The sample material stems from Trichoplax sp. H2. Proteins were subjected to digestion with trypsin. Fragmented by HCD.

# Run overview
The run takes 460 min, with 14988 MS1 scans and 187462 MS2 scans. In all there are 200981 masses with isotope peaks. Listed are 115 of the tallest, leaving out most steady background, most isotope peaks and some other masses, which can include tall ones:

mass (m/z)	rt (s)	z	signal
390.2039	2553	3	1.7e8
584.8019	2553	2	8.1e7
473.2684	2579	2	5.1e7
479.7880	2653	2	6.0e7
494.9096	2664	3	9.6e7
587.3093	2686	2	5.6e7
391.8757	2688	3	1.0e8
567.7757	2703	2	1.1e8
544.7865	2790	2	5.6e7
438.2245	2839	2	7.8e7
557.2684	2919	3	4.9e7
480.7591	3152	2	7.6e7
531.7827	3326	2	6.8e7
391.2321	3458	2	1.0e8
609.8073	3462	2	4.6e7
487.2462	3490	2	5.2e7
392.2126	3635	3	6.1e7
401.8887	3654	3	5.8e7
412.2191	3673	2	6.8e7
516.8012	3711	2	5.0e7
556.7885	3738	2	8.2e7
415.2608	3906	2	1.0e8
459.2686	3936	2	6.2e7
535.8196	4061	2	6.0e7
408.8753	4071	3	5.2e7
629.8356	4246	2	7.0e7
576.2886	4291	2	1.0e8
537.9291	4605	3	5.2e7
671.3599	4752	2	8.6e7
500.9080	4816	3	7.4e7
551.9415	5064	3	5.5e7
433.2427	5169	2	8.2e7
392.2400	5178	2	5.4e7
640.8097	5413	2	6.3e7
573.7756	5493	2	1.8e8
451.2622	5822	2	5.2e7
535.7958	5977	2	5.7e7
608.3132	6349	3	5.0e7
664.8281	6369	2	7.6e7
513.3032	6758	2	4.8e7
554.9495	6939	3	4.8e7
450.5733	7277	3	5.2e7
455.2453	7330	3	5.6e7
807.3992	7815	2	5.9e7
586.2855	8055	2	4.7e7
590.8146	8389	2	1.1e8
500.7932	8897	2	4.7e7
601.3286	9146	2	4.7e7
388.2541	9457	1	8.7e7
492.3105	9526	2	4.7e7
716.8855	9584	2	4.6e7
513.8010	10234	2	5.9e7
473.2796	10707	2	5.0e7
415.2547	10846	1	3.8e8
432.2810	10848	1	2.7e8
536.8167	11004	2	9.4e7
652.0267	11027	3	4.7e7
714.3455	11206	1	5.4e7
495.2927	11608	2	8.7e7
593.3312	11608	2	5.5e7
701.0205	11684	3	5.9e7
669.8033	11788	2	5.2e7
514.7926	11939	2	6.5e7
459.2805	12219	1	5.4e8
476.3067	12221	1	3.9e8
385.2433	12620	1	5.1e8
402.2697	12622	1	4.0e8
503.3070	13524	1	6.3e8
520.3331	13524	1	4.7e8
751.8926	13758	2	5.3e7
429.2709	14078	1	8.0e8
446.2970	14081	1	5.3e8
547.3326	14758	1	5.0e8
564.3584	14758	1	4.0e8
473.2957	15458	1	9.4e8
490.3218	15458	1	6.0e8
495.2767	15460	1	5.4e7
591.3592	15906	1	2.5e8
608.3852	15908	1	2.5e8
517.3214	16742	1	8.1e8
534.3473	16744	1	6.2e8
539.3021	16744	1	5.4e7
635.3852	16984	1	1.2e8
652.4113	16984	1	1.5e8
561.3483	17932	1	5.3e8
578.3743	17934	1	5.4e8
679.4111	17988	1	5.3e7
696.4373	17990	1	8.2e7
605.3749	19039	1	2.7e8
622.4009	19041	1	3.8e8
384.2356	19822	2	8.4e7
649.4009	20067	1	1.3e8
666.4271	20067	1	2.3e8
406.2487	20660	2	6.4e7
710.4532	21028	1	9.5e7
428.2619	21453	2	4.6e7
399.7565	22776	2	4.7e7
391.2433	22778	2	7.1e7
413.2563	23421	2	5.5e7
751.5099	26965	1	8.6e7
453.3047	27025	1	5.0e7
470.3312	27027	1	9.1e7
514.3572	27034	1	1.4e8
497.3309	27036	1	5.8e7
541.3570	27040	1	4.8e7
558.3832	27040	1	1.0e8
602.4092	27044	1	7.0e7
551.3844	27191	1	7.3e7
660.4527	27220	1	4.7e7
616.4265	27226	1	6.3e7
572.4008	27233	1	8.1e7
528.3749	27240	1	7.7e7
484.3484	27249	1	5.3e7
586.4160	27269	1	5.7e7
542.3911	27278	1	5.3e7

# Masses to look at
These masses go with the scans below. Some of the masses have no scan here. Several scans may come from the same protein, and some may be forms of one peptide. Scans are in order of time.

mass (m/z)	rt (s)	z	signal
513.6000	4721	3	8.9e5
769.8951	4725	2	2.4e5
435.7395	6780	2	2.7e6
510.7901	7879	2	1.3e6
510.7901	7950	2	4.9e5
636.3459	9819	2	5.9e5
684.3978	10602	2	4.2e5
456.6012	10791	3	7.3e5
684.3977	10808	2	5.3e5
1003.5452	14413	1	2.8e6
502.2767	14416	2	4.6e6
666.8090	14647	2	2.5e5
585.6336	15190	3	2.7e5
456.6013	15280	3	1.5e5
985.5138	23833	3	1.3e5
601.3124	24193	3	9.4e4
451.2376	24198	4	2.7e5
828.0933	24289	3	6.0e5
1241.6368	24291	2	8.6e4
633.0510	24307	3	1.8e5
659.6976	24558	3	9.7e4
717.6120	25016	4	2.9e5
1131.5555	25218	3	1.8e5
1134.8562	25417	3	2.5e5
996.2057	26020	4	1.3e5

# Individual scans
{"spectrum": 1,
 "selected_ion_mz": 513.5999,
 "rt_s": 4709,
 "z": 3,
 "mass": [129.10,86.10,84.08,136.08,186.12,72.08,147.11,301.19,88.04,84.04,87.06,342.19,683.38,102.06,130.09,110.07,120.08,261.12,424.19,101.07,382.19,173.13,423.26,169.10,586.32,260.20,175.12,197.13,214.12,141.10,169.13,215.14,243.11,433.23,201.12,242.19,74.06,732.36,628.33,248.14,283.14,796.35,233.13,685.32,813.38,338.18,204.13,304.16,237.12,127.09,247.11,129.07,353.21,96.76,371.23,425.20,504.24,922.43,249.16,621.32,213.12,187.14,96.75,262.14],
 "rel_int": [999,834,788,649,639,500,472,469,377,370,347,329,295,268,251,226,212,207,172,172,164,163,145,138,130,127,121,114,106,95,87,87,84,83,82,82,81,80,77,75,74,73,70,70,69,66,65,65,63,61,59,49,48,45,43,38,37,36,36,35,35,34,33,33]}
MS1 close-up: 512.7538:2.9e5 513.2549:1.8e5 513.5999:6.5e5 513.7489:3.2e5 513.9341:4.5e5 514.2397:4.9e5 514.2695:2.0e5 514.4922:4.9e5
Ranked matches:
1. KLEQENNPYYIK | 99%
Explained peaks:
74.06 y1 2+
84.04 immonium E-H2O
84.08 immonium K-NH3
86.10 immonium L/I
87.06 immonium N
101.07 immonium Q
102.06 immonium E
129.10 y1-H2O
130.09 y1-NH3
136.08 immonium Y
147.11 y1
242.19 b2
260.20 y2
342.19 y5 2+
353.21 b3-H2O
371.23 b3
423.26 y3
424.19 internal-PYY
586.32 y4
628.33 b5
683.38 y5

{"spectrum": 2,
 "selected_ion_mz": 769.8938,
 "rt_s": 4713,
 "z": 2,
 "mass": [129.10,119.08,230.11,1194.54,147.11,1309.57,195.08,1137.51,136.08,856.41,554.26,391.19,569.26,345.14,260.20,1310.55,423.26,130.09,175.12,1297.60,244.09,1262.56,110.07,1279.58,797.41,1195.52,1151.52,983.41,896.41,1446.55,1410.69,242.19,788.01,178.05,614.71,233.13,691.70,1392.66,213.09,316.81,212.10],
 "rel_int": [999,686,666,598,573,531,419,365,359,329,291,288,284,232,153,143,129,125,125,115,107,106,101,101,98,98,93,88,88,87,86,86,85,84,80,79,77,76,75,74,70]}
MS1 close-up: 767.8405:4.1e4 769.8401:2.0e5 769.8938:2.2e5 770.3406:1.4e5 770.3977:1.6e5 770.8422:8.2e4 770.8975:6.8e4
The same neutral mass as scan 1, at another charge and at about the same time. Recurring here: that scan's b2, y1, y2 and y3.
Ranked matches:
1. KLEQENNPYYIK | 99%
Explained peaks:
129.10 y1-H2O
130.09 y1-NH3
136.08 immonium Y
147.11 y1
242.19 b2
260.20 y2
423.26 y3
797.41 y6
856.41 b7
1151.52 y9-NH3
1262.56 b10-NH3
1279.58 b10
1297.60 y10
1392.66 b11
1410.69 y11
Likely co-fragmented peptide: TQDGPGSDNIYSER (2+), giving y1 175.12, b2 230.11, y3 391.19, y4 554.26, y7 896.41, y10 1137.51, y12 1309.57

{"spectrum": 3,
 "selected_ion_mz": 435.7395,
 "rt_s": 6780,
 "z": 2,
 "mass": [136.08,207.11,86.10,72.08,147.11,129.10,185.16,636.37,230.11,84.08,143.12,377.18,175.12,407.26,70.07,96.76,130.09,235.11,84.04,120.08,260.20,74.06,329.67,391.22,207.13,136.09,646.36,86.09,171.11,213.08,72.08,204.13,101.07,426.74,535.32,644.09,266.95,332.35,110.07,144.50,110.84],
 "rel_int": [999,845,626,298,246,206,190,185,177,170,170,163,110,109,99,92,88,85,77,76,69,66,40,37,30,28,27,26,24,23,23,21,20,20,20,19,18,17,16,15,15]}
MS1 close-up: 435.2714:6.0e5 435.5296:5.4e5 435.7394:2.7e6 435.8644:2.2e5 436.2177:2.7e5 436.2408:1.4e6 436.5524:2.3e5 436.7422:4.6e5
Ranked matches:
1. AYTQFLK | 99%
Explained peaks:
74.06 immonium T
84.04 immonium Q-NH3
84.08 immonium K-NH3
86.10 immonium L/I
101.07 immonium Q
120.08 immonium F
129.10 y1-H2O
130.09 y1-NH3
136.08 immonium Y
147.11 y1
207.11 a2
230.11 internal-TQ
235.11 b2
260.20 y2
377.18 internal-TQF
391.22 y6-H2O 2+
407.26 y3
426.74 prec-H2O 2+
535.32 y4
636.37 y5

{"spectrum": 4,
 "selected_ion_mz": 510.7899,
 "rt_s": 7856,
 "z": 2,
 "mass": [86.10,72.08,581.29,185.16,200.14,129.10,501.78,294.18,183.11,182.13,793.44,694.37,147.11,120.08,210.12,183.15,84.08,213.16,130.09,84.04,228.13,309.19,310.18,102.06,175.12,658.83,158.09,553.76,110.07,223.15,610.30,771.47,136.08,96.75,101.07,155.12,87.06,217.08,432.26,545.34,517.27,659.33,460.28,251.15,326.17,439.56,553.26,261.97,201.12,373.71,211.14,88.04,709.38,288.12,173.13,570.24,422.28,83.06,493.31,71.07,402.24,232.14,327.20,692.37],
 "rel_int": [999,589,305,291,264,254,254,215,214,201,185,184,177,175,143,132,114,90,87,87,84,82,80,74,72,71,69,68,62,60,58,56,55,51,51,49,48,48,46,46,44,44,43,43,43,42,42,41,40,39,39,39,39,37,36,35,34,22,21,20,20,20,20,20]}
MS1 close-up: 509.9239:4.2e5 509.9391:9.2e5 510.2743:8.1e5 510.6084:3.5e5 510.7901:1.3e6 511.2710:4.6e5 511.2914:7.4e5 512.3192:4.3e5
Ranked matches:
1. QVVIASEFK | 99%
Explained peaks:
72.08 immonium V
84.04 immonium E-H2O
84.08 immonium K-NH3
86.10 immonium L/I
101.07 a1
102.06 immonium E
120.08 immonium F
129.10 y1-H2O
130.09 y1-NH3
147.11 y1
185.16 internal-VI-CO
200.14 a2
210.12 b2-H2O
213.16 internal-VI
217.08 internal-SE
228.13 b2
288.12 internal-ASE
294.18 y2
309.19 b3-H2O
310.18 b3-NH3
327.20 b3
422.28 b4-H2O
493.31 b5-H2O
501.78 prec-H2O 2+
581.29 y5
694.37 y6
709.38 b7-H2O
793.44 y7

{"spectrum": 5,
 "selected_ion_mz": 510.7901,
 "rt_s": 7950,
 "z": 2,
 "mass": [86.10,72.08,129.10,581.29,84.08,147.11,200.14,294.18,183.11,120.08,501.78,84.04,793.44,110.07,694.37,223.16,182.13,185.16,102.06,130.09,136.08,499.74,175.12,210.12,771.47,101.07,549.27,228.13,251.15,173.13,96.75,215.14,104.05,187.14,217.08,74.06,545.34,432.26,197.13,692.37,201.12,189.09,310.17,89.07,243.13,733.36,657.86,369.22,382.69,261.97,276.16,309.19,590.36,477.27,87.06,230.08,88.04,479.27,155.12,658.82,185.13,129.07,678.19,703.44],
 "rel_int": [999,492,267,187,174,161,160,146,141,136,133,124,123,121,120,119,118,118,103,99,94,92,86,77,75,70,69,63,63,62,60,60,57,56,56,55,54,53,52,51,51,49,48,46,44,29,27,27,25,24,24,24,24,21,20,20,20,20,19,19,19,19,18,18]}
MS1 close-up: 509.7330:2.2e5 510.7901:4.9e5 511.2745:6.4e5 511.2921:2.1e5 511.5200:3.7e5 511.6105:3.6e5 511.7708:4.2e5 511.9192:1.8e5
Same precursor as scan 4, but 2 min later. Shared peaks include scan 4's b2, y1, y2, y5, y6 and y7.
Ranked matches:
1. QVVIASEFK | 99%
Explained peaks:
72.08 immonium V
84.04 immonium E-H2O
84.08 immonium K-NH3
86.10 immonium L/I
101.07 a1
102.06 immonium E
120.08 immonium F
129.10 y1-H2O
130.09 y1-NH3
147.11 y1
185.13 internal-IA
189.09 internal-SE-CO
200.14 a2
210.12 b2-H2O
217.08 internal-SE
228.13 b2
294.18 y2
309.19 b3-H2O
310.17 b3-NH3
501.78 prec-H2O 2+
581.29 y5
694.37 y6
793.44 y7

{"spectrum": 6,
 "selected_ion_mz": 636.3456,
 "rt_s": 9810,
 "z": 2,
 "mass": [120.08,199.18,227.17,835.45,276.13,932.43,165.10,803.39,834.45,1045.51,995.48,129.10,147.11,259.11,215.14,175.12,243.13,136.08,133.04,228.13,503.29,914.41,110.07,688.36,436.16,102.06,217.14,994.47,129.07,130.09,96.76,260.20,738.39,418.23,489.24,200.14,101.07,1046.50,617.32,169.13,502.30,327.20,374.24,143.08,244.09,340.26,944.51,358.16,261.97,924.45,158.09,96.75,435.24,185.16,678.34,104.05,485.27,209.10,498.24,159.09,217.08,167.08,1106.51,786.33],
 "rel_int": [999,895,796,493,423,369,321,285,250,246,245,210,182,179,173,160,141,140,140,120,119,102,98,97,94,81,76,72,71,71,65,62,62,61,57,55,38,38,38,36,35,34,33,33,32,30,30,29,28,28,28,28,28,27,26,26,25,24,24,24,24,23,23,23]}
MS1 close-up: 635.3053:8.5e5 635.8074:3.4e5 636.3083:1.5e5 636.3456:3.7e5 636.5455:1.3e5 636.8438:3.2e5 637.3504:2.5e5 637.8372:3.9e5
Ranked matches:
1. LLIEDADQNLK | 99%
Explained peaks:
101.07 immonium Q
102.06 immonium E
129.10 y1-H2O
130.09 y1-NH3
147.11 y1
199.18 a2
200.14 internal-NL-CO
215.14 internal-IE-CO
227.17 b2
228.13 internal-NL
243.13 internal-IE
244.09 internal-DQ
260.20 y2
340.26 b3
358.16 internal-IED
374.24 y3
485.27 y4-NH3
502.30 y4
688.36 y6
803.39 y7
914.41 y8-H2O
932.43 y8
1045.51 y9
Likely co-fragmented peptide: FQC[Carbamidomethyl]PSFSQIR (2+), giving y1 175.12, b2 276.13, b3 436.16, y4 503.29, y7 834.45, y8 994.47

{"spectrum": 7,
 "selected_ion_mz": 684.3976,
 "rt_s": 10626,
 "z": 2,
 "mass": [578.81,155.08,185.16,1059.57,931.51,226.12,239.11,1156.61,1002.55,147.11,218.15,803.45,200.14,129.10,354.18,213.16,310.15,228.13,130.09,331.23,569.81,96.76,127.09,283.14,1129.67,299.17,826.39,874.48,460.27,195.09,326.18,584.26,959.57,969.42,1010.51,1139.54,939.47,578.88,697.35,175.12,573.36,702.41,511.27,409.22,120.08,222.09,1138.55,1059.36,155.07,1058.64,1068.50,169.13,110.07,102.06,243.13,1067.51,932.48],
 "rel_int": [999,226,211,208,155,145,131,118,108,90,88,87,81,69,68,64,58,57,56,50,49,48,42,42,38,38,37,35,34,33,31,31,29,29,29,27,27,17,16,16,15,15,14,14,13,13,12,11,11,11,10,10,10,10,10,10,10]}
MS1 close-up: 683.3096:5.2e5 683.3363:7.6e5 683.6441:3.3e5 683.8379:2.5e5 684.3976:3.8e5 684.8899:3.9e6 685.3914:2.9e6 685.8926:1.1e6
Ranked matches:
1. THAVVSDLTLLAK | 90%
Explained peaks:
110.07 immonium H
129.10 y1-H2O
130.09 y1-NH3
147.11 y1
200.14 y2-H2O
218.15 y2
239.11 b2
310.15 b3
331.23 y3
409.22 b4
959.57 y9
1058.64 y10
1129.67 y11
Likely co-fragmented peptide: LVPGAGATEIELAK (2+), giving b2 213.16, y4 460.27, y5 573.36, y7 803.45, y8 874.48, y9 931.51, y10 1002.55, y11 1059.57, y12 1156.61

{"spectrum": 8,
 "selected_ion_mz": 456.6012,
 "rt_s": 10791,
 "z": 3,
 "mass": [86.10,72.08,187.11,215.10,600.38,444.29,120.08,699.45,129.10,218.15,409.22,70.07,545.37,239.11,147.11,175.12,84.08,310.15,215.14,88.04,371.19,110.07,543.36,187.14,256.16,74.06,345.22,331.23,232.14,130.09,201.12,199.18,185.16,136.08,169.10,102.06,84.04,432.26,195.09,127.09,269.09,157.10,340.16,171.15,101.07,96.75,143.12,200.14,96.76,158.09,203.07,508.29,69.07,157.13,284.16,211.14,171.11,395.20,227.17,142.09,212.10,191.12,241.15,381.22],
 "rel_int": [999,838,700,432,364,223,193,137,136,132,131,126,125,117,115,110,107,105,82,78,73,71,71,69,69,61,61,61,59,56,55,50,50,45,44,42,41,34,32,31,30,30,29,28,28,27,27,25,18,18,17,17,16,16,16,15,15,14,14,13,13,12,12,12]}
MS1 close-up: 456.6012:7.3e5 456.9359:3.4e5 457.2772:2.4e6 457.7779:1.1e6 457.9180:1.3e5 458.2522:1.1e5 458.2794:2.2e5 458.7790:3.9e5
The same neutral mass as scan 7, in a different charge state, but 3 min later. The peaks in common include that scan's b2, b3, b4, y1, y2 and y3.
Ranked matches:
1. THAVVSDLTLLAK | 99%
Explained peaks:
72.08 immonium V
74.06 y1 2+
84.08 immonium K-NH3
86.10 immonium L/I
88.04 immonium D
110.07 immonium H
129.10 y1-H2O
130.09 y1-NH3
143.12 internal-AV-CO
147.11 y1
169.10 internal-VS-H2O
171.11 internal-AV
187.11 internal-VS
199.18 internal-LL-CO
200.14 y2-H2O
201.12 y2-NH3
203.07 internal-SD
218.15 y2
227.17 internal-LL
239.11 b2
310.15 b3
331.23 y3
381.22 a4
409.22 b4
508.29 b5
545.37 y5
Likely co-fragmented peptide: DVVGVVIGR (2+), giving y1 175.12, b2 215.10, y2 232.14, y3 345.22, b4 371.19, y4 444.29, y5 543.36, y6 600.38, y7 699.45

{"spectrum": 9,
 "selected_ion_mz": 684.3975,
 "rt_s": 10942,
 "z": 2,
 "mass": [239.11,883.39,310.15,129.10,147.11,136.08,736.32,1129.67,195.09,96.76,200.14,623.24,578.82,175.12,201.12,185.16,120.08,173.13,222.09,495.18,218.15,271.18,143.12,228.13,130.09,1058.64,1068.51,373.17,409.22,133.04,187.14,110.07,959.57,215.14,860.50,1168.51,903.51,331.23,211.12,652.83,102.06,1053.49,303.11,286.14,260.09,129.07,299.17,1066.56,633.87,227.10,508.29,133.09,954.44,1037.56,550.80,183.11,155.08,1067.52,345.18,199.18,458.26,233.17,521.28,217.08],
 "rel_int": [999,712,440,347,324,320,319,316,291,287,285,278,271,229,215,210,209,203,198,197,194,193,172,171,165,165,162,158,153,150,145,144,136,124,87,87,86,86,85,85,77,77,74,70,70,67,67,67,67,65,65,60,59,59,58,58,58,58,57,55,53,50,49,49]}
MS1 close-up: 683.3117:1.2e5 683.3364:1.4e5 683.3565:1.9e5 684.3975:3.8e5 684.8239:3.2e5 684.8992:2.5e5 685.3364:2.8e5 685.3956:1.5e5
Same precursor as scan 7, but 5 min later. The peaks in common include that scan's b3, b4, y1, y2, y3, y9, y10 and y11.
Ranked matches:
1. THAVVSDLTLLAK | 99%
Explained peaks:
110.07 immonium H
129.10 y1-H2O
130.09 y1-NH3
147.11 y1
200.14 y2-H2O
201.12 y2-NH3
211.12 a2
218.15 y2
239.11 b2
310.15 b3
331.23 y3
409.22 b4
508.29 b5
633.87 y12 2+
860.50 y8
959.57 y9
1037.56 b10
1058.64 y10
1129.67 y11
Likely co-fragmented peptide: LSDGLFLQC[Carbamidomethyl]C[Carbamidomethyl]R (2+), giving y1 175.12, b4 373.17, y3 495.18, y5 736.32, y6 883.39

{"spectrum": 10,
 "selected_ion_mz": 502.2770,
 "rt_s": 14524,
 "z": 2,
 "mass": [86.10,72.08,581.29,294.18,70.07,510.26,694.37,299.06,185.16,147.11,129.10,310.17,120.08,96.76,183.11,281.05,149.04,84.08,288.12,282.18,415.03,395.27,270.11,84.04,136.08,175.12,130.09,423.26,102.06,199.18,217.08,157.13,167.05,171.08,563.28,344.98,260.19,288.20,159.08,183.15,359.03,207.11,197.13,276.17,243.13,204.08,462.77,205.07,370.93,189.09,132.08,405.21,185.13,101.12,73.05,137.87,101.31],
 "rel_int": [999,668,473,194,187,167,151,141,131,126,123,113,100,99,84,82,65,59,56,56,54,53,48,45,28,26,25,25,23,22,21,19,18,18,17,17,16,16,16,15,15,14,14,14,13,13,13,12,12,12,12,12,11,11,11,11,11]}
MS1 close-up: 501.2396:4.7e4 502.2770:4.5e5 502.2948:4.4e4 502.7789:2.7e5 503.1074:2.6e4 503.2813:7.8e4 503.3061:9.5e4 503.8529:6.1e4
Compared with scan 4, this peptide measures about 17.03 Da lighter. Recurring here: that scan's y1, y2, y5 and y6. Moved by the same mass: that scan's b3 to 310.17.
Ranked matches:
1. [Gln->pyro-Glu]-QVVIASEFK | 99%
Explained peaks:
72.08 immonium V
84.04 a1
84.08 immonium K-NH3
86.10 immonium L/I
102.06 immonium E
120.08 immonium F
129.10 y1-H2O
130.09 y1-NH3
147.11 y1
157.13 internal-IA-CO
159.08 internal-AS
183.11 a2
185.13 internal-IA
189.09 internal-SE-CO
217.08 internal-SE
270.11 internal-ASE-H2O
276.17 y2-H2O
282.18 a3
288.12 internal-ASE
294.18 y2
310.17 b3
395.27 a4
405.21 y3-H2O
423.26 b4
510.26 y4
563.28 y5-H2O
581.29 y5
694.37 y6

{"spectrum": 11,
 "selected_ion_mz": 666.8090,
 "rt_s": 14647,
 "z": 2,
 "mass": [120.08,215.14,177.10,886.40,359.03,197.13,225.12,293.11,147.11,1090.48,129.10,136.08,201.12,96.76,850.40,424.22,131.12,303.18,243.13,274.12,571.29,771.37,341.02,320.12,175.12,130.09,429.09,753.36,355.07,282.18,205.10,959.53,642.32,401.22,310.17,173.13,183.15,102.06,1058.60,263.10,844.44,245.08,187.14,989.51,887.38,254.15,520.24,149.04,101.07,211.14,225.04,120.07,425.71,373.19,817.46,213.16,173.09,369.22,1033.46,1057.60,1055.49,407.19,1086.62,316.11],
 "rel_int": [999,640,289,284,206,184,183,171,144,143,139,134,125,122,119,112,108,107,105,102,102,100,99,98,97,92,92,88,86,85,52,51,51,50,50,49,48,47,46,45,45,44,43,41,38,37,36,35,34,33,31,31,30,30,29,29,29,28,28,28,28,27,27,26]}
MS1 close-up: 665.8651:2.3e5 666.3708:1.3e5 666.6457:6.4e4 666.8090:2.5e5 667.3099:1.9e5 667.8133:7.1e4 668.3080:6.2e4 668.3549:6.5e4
Ranked matches:
1. ELGFDEAFNYK | 99%
Explained peaks:
102.06 a1
120.08 immonium F
129.10 y1-H2O
130.09 y1-NH3
136.08 immonium Y
147.11 y1
177.10 internal-GF-CO
205.10 internal-GF
215.14 a2
225.12 b2-H2O
243.13 b2
245.08 internal-DE
263.10 internal-FD
310.17 y2
316.11 internal-DEA
320.12 internal-GFD
407.19 y3-NH3
424.22 y3
571.29 y4
642.32 y5
753.36 y6-H2O
771.37 y6
886.40 y7
1033.46 y8
1090.48 y9

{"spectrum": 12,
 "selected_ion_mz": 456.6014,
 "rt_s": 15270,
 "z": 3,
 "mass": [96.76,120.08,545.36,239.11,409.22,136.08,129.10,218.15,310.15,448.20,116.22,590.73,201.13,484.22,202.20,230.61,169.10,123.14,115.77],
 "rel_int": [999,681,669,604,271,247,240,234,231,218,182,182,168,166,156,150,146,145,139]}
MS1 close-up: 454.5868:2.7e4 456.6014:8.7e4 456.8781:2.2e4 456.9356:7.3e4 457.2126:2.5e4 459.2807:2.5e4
The same precursor as scan 8, but 75 min later. Shared peaks include scan 8's b2, b3, b4, y2 and y5.
Ranked matches:
1. THAVVSDLTLLAK | 90%
Explained peaks:
129.10 y1-H2O
201.13 y2-NH3
218.15 y2
239.11 b2
310.15 b3
409.22 b4
545.36 y5

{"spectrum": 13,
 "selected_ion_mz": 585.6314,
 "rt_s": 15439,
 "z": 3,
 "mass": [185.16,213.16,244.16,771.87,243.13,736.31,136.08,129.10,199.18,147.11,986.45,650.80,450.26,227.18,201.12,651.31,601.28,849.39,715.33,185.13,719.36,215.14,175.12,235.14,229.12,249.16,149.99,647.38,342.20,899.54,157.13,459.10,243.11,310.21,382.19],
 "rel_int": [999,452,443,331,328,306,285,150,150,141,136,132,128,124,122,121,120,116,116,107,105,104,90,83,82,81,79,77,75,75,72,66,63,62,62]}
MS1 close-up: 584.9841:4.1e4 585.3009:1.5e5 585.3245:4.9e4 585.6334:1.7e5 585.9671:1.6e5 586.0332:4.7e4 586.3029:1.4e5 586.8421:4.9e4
Ranked matches: unknown

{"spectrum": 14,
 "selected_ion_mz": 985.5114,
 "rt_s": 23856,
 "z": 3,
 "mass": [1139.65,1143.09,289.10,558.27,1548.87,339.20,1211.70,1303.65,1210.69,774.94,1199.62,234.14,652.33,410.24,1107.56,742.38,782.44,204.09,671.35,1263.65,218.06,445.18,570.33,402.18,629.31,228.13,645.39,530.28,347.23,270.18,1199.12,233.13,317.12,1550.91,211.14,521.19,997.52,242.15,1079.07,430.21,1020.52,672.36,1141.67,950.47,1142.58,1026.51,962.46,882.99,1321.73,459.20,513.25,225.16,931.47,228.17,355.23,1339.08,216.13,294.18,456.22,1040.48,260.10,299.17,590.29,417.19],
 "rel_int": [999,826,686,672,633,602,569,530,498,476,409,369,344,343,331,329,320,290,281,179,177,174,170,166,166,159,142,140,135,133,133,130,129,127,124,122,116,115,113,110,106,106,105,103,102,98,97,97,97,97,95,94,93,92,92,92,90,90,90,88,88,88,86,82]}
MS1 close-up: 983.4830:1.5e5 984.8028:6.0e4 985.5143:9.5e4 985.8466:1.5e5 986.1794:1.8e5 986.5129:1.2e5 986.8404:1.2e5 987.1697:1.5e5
Ranked matches:
1. IGVC[Carbamidomethyl]GAIAGYNDSQPLQAPLFHGQLISK | 90%
Explained peaks:
216.13 y2-H2O
234.14 y2
242.15 internal-GAI
270.18 b3
289.10 internal-C[Carbamidomethyl]GA
299.17 internal-GQL
317.12 internal-GVC[Carbamidomethyl]
339.20 internal-QPL
347.23 y3
355.23 internal-QLI
402.18 internal-C[Carbamidomethyl]GAI
410.24 internal-PLQA
430.21 b4
530.28 a6
558.27 b6
570.33 y10 2+
645.39 y6
671.35 b7
742.38 b8
774.94 y14 2+
782.44 y7
1139.65 y10
1142.58 y21 2+
1199.12 y22 2+
1210.69 y11
1211.70 y11 M+1
1321.73 y12-NH3
1548.87 y14

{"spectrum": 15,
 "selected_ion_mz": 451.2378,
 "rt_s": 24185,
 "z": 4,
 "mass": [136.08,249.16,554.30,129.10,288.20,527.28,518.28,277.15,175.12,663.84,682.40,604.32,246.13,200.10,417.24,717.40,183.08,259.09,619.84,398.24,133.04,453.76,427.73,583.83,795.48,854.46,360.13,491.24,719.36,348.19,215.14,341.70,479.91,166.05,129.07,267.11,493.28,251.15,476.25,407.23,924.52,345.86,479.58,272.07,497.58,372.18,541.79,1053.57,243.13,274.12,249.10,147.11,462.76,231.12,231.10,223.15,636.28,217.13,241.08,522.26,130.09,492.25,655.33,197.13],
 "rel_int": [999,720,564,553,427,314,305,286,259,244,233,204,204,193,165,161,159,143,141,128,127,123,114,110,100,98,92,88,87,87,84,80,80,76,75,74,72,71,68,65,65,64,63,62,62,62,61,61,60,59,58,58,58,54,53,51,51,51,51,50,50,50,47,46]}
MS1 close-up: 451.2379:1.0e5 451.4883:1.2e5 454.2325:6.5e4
Ranked matches:
1. YIAQC[Carbamidomethyl]IEEIKHELR | 99%
Explained peaks:
133.04 immonium C(cam)
136.08 immonium Y
175.12 y1
200.10 internal-AQ
215.14 internal-IE-CO
231.10 internal-EE-CO
241.08 internal-EE-H2O
243.13 internal-IE
246.13 internal-C[Carbamidomethyl]I-CO
249.10 internal-HE-H2O
249.16 a2
259.09 internal-EE
267.11 internal-HE
274.12 internal-C[Carbamidomethyl]I
277.15 b2
288.20 y2
341.70 y5 2+
348.19 b3
360.13 internal-AQC[Carbamidomethyl]
372.18 internal-IEE
398.24 y6 2+
417.24 y3
453.76 y7-H2O 2+
462.76 y7 2+
476.25 b4
518.28 y8-H2O 2+
527.28 y8 2+
554.30 y4
583.83 y9 2+
636.28 b5
655.33 y10-NH3 2+
663.84 y10 2+
682.40 y5
719.36 y11-NH3 2+
795.48 y6
924.52 y7
1053.57 y8

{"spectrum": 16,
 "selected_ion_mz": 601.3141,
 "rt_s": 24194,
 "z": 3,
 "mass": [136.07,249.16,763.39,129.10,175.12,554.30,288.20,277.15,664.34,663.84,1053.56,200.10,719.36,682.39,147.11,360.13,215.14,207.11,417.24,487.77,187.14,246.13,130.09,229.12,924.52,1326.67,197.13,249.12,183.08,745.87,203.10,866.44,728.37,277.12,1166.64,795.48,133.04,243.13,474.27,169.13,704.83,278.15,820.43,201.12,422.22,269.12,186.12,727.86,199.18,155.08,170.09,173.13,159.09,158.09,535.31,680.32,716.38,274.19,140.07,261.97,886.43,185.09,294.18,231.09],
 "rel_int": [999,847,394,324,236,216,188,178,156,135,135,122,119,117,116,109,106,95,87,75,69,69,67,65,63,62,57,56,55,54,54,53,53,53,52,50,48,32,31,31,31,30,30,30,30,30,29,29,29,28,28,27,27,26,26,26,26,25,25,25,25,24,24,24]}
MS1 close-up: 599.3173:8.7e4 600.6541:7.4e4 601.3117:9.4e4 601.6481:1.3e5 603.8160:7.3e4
The same neutral mass as scan 15, in a different charge state and at about the same time. Recurring here: that scan's y2, y3, y4, y5, y6, y7, y8 and y10 2+.
Ranked matches:
1. YIAQC[Carbamidomethyl]IEEIKHELR | 99%
Explained peaks:
133.04 immonium C(cam)
136.07 immonium Y
158.09 y1-NH3
175.12 y1
200.10 internal-AQ
215.14 internal-IE-CO
243.13 internal-IE
249.16 a2
277.15 b2
288.20 y2
360.13 internal-AQC[Carbamidomethyl]
417.24 y3
554.30 y4
663.84 y10 2+
664.34 y10 2+ M+1
682.39 y5
719.36 y11-NH3 2+
727.86 y11 2+
763.39 y12 2+
795.48 y6
924.52 y7
1053.56 y8
1166.64 y9
1326.67 y10

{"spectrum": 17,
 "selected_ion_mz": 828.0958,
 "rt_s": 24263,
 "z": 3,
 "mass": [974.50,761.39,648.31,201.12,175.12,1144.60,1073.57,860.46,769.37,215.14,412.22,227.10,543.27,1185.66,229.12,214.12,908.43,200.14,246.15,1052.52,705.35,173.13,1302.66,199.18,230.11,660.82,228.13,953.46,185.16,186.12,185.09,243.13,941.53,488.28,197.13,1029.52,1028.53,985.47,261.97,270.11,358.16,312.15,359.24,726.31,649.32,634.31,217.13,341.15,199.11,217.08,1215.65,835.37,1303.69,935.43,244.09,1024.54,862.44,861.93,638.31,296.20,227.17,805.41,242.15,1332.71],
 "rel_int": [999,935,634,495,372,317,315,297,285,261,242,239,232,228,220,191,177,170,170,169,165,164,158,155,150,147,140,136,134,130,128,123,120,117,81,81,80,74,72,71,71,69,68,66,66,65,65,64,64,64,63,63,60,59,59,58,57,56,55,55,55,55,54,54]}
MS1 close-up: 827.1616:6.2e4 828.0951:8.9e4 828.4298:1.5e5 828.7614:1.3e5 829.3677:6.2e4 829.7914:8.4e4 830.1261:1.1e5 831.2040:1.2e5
Ranked matches:
1. AKLDDPEPSVQSAAVNVIC[Carbamidomethyl]ELAR | 99%
Explained peaks:
175.12 y1
185.09 internal-PS
186.12 internal-VN-CO
199.11 internal-PE-CO
200.14 b2
201.12 internal-LD-CO
214.12 internal-VN
215.14 internal-EL-CO
227.10 internal-PE
228.13 internal-VQ
229.12 internal-LD
230.11 internal-SAA
242.15 internal-AAV
243.13 internal-EL
246.15 y2
296.20 b3-NH3
312.15 b6-NH3 2+
359.24 y3
412.22 internal-PSVQ
488.28 y4
543.27 b5
634.31 b12 2+
638.31 internal-PEPSVQ
648.31 y5
660.82 b13-H2O 2+
705.35 b14 2+
761.39 y6
769.37 b7
860.46 y7
953.46 b9
974.50 y8
1052.52 b10
1073.57 y9
1144.60 y10
1215.65 y11
1302.66 y12

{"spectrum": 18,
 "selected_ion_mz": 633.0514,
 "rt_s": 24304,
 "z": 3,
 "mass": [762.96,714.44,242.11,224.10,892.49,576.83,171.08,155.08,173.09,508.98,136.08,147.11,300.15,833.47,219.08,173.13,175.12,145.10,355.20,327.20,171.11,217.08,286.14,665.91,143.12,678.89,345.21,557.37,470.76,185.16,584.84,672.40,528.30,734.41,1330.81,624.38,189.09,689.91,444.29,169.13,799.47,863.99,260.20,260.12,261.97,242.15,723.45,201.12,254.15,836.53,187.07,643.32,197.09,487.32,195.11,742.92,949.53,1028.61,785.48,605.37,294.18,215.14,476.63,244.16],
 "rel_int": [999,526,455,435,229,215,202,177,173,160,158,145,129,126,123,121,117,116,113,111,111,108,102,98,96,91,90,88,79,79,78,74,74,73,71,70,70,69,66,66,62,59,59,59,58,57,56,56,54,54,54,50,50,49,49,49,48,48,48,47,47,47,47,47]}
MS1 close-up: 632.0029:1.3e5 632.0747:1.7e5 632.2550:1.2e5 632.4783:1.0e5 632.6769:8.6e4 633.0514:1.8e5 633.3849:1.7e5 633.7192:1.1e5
Ranked matches:
1. ATSLPPPVQAVIVHNILK | 90%
Explained peaks:
143.12 internal-AV-CO
145.10 a2
147.11 y1
155.08 b2-H2O
171.08 internal-TS-H2O
171.11 internal-AV
173.09 b2
173.13 internal-SL-CO
189.09 internal-TS
195.11 internal-PP
201.12 internal-SL
242.11 b3-H2O
244.16 y4 2+
260.12 b3
260.20 y2
294.18 internal-PPV
355.20 b4-H2O
487.32 y4
624.38 y5
665.91 y12 2+
714.44 y13 2+
723.45 y6
762.96 y14 2+
836.53 y7
1330.81 y12

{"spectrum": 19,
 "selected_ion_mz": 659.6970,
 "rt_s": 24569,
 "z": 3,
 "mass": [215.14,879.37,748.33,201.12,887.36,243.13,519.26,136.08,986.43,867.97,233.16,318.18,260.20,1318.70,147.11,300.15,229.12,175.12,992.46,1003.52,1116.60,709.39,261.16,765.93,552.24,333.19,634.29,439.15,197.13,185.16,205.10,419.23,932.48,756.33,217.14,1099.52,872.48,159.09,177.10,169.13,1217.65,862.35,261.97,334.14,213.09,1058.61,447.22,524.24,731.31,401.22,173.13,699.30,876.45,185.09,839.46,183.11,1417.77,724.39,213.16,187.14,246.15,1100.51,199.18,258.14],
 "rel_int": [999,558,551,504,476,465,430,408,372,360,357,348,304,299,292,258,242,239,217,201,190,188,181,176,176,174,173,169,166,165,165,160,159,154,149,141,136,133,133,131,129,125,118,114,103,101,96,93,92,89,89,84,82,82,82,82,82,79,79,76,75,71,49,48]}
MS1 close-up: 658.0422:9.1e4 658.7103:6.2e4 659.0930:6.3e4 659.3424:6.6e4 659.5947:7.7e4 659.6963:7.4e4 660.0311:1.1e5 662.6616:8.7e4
Ranked matches:
1. IEGFLVTTLMTRPEELK | 99%
Explained peaks:
147.11 y1
215.14 a2
243.13 b2
260.20 y2
300.15 b3
318.18 internal-GFL
334.14 internal-EGF
419.23 a4
447.22 b4
709.39 y12 2+
765.93 y13 2+
839.46 y14 2+
867.97 y15 2+
872.48 y7
932.48 y16 2+
1003.52 y8
1116.60 y9
1217.65 y10
1318.70 y11
1417.77 y12
Likely co-fragmented peptide: ADDHIFGMVLMNDWSAR (3+), giving y1 175.12, y2 246.15, y3 333.19, b4 439.15, y4 519.26, b5 552.24, y5 634.29, b6 699.30, y6 748.33, b7 756.33, y7 879.37, b8 887.36, b9 986.43, y8 992.46, b10 1099.52

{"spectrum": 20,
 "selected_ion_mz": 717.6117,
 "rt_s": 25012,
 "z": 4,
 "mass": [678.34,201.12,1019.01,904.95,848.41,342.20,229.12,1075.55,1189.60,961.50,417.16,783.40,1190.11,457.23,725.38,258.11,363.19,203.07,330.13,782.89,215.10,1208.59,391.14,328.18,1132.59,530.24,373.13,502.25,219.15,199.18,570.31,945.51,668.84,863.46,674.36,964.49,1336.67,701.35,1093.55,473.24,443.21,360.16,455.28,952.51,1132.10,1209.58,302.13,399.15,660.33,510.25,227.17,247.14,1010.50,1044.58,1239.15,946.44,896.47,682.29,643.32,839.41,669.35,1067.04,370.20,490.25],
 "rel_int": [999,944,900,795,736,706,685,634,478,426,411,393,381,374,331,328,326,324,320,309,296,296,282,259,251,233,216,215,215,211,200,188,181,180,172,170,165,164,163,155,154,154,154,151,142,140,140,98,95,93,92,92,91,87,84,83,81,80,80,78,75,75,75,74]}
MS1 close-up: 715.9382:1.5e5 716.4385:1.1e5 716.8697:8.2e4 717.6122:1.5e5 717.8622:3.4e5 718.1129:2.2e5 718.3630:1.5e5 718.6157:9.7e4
Ranked matches:
1. STSDVDLLDILMDIKDETGKPAFTDK | 99%
Explained peaks:
199.18 internal-LL-CO
201.12 internal-DL-CO
203.07 internal-SD
215.10 internal-DV
227.17 internal-LL
229.12 internal-DL
258.11 b3-H2O
302.13 internal-SDV
328.18 internal-VDL
330.13 internal-DVD
342.20 internal-DLL
360.16 internal-LMD
363.19 y3
373.13 b4-H2O
391.14 b4
417.16 internal-SDVD
443.21 internal-DVDL
455.28 internal-LLDI
457.23 internal-DLLD
473.24 internal-DILM
510.25 y4
660.33 y6-H2O
668.84 y12 2+
678.34 y6
725.38 y13 2+
782.89 y14 2+
839.41 y15-H2O 2+
848.41 y15 2+
863.46 y8
904.95 y16 2+
946.44 b9
952.51 y17-H2O 2+
961.50 y17 2+
964.49 y9
1010.50 y18-NH3 2+
1019.01 y18 2+
1067.04 y19-NH3 2+
1075.55 y19 2+
1093.55 y10
1132.10 y20 2+
1189.60 y21 2+
1208.59 y11
1239.15 y22 2+
1336.67 y12

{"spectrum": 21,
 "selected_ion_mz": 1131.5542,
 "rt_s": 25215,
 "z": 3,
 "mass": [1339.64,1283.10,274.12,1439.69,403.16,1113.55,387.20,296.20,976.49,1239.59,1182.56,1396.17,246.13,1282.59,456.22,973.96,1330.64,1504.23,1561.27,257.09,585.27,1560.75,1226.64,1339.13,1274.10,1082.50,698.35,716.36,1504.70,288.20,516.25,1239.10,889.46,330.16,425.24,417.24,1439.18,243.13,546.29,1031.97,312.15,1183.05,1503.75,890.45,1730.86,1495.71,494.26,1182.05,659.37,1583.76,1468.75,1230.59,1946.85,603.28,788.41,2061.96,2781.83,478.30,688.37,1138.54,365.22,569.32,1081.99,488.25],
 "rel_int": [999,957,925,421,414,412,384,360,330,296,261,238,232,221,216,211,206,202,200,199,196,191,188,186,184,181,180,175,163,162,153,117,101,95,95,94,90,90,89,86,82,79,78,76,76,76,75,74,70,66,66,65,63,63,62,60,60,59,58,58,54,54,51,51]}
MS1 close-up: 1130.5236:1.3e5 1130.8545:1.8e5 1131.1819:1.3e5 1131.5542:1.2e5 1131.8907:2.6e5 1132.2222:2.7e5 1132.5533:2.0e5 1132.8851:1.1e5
Ranked matches:
1. LC[Carbamidomethyl]LESILSNSLTDSEFDELLHSTEIEELR | 99%
Explained peaks:
243.13 internal-LE
246.13 a2
274.12 b2
288.20 y2
312.15 internal-LES-H2O
330.16 internal-LES
387.20 b3
403.16 internal-C[Carbamidomethyl]LE
417.24 y3
488.25 a4
516.25 b4
546.29 y4
585.27 b5-H2O
603.28 b5
659.37 y5
688.37 a6
698.35 b6-H2O
716.36 b6
788.41 y6
889.46 y7
973.96 y16 2+
976.49 y8
1081.99 y18 2+
1113.55 y9
1138.54 y19 2+
1182.05 y20 2+
1226.64 y10
1230.59 y21-NH3 2+
1274.10 y22-NH3 2+
1282.59 y22 2+
1330.64 y23-NH3 2+
1339.13 y23 2+
1439.18 y25 2+
1468.75 y12
1583.76 y13
1730.86 y14
2061.96 y17

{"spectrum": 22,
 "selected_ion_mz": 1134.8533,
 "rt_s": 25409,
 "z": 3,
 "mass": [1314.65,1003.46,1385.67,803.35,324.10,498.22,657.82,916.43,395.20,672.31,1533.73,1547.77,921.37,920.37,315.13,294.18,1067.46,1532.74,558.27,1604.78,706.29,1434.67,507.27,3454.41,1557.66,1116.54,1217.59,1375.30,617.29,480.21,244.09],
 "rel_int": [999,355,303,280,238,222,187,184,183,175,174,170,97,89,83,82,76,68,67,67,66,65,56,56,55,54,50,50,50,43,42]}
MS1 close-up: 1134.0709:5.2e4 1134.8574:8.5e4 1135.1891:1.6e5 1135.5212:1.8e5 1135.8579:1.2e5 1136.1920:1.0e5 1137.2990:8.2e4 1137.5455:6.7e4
Ranked matches:
1. YC[Carbamidomethyl]PN[Deamidated]GIDVFFENVGGEAFAPTLSLMNYYGR | 90%
Explained peaks:
244.09 internal-EN
315.13 internal-GGEA
324.10 b2
395.20 y3
498.22 internal-PN[Deamidated]GID
558.27 y4
657.82 y11 2+
672.31 y5
706.29 b6
803.35 y6
916.43 y7
920.37 b8
921.37 b8 M+1
1003.46 y8
1067.46 b9
1116.54 y9
1217.59 y10
1314.65 y11
1385.67 y12
1532.74 y13

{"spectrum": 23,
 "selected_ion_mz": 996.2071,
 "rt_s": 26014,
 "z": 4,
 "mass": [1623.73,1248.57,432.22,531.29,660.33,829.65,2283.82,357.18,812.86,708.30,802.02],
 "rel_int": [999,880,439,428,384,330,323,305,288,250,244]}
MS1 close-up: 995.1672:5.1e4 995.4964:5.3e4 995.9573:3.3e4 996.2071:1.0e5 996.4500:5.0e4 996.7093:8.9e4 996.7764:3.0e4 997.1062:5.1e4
Ranked matches:
1. AENDNDQDTIAEVTQMLIDQLPMFGESSDLEVQER as its M+1 isotope | 55%
Explained peaks:
357.18 internal-IDQ
432.22 y3
531.29 y4
660.33 y5
1248.57 y11
1623.73 y14

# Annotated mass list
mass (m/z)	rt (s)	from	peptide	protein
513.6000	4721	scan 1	KLEQENNPYYIK	AP-3 complex subunit delta (B3S667)
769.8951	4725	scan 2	KLEQENNPYYIK	AP-3 complex subunit delta (B3S667)
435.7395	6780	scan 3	AYTQFLK	Prostaglandin reductase 1 (B3S436)
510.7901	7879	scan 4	QVVIASEFK	Prostaglandin reductase 1 (B3S436)
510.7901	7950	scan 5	QVVIASEFK	Prostaglandin reductase 1 (B3S436)
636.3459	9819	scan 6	LLIEDADQNLK	AP-3 complex subunit delta (B3S667)
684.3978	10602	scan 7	THAVVSDLTLLAK	Prostaglandin reductase 1 (B3S436)
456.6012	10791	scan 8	THAVVSDLTLLAK	Prostaglandin reductase 1 (B3S436)
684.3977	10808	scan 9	THAVVSDLTLLAK	Prostaglandin reductase 1 (B3S436)
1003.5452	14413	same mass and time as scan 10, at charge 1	[Gln->pyro-Glu]-QVVIASEFK	Prostaglandin reductase 1 (B3S436)
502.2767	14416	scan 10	[Gln->pyro-Glu]-QVVIASEFK	Prostaglandin reductase 1 (B3S436)
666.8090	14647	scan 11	ELGFDEAFNYK	Prostaglandin reductase 1 (B3S436)
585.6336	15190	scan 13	unassigned	-
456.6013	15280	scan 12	THAVVSDLTLLAK	Prostaglandin reductase 1 (B3S436)
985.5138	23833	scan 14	IGVC[Carbamidomethyl]GAIAGYNDSQPLQAPLFHGQLISK	Prostaglandin reductase 1 (B3S436)
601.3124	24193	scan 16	YIAQC[Carbamidomethyl]IEEIKHELR	AP-3 complex subunit delta (B3S667)
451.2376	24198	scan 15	YIAQC[Carbamidomethyl]IEEIKHELR	AP-3 complex subunit delta (B3S667)
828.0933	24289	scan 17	AKLDDPEPSVQSAAVNVIC[Carbamidomethyl]ELAR	AP-3 complex subunit delta (B3S667)
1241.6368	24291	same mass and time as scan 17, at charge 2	AKLDDPEPSVQSAAVNVIC[Carbamidomethyl]ELAR	AP-3 complex subunit delta (B3S667)
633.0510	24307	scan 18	ATSLPPPVQAVIVHNILK	AP-3 complex subunit delta (B3S667)
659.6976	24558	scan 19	IEGFLVTTLMTRPEELK	Prostaglandin reductase 1 (B3S436)
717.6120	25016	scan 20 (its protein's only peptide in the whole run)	STSDVDLLDILMDIKDETGKPAFTDK	Cytochrome P450 (B3RNK1) (rests on one peptide)
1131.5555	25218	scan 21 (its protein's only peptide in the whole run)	LC[Carbamidomethyl]LESILSNSLTDSEFDELLHSTEIEELR	EF-hand domain-containing protein (B3RSY8) (rests on one peptide)
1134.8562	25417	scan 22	YC[Carbamidomethyl]PN[Deamidated]GIDVFFENVGGEAFAPTLSLMNYYGR	Prostaglandin reductase 1 (B3S436)
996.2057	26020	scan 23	AENDNDQDTIAEVTQMLIDQLPMFGESSDLEVQER as its M+1 isotope (uncertain)	AP-3 complex subunit delta (B3S667), if the peptide is right

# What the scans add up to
- Scans 1, 2, 6, 15, 16, 17 and 18: 5 peptides of AP-3 complex subunit delta (TRIADDRAFT_29995, B3S667, Trichoplax adhaerens). These scans cover residues 24-37, 179-201, 298-308, 499-516 and 663-674 of its 712 residues. Scan 23 may belong here too.
- Scans 3, 4, 5, 7, 8, 9, 10, 11, 12, 14, 19 and 22: 7 peptides of Prostaglandin reductase 1 (TRIADDRAFT_28673, B3S436, Trichoplax adhaerens). These scans cover residues 5-13, 51-57, 92-104, 184-194, 206-263 and 267-283 of its 331 residues.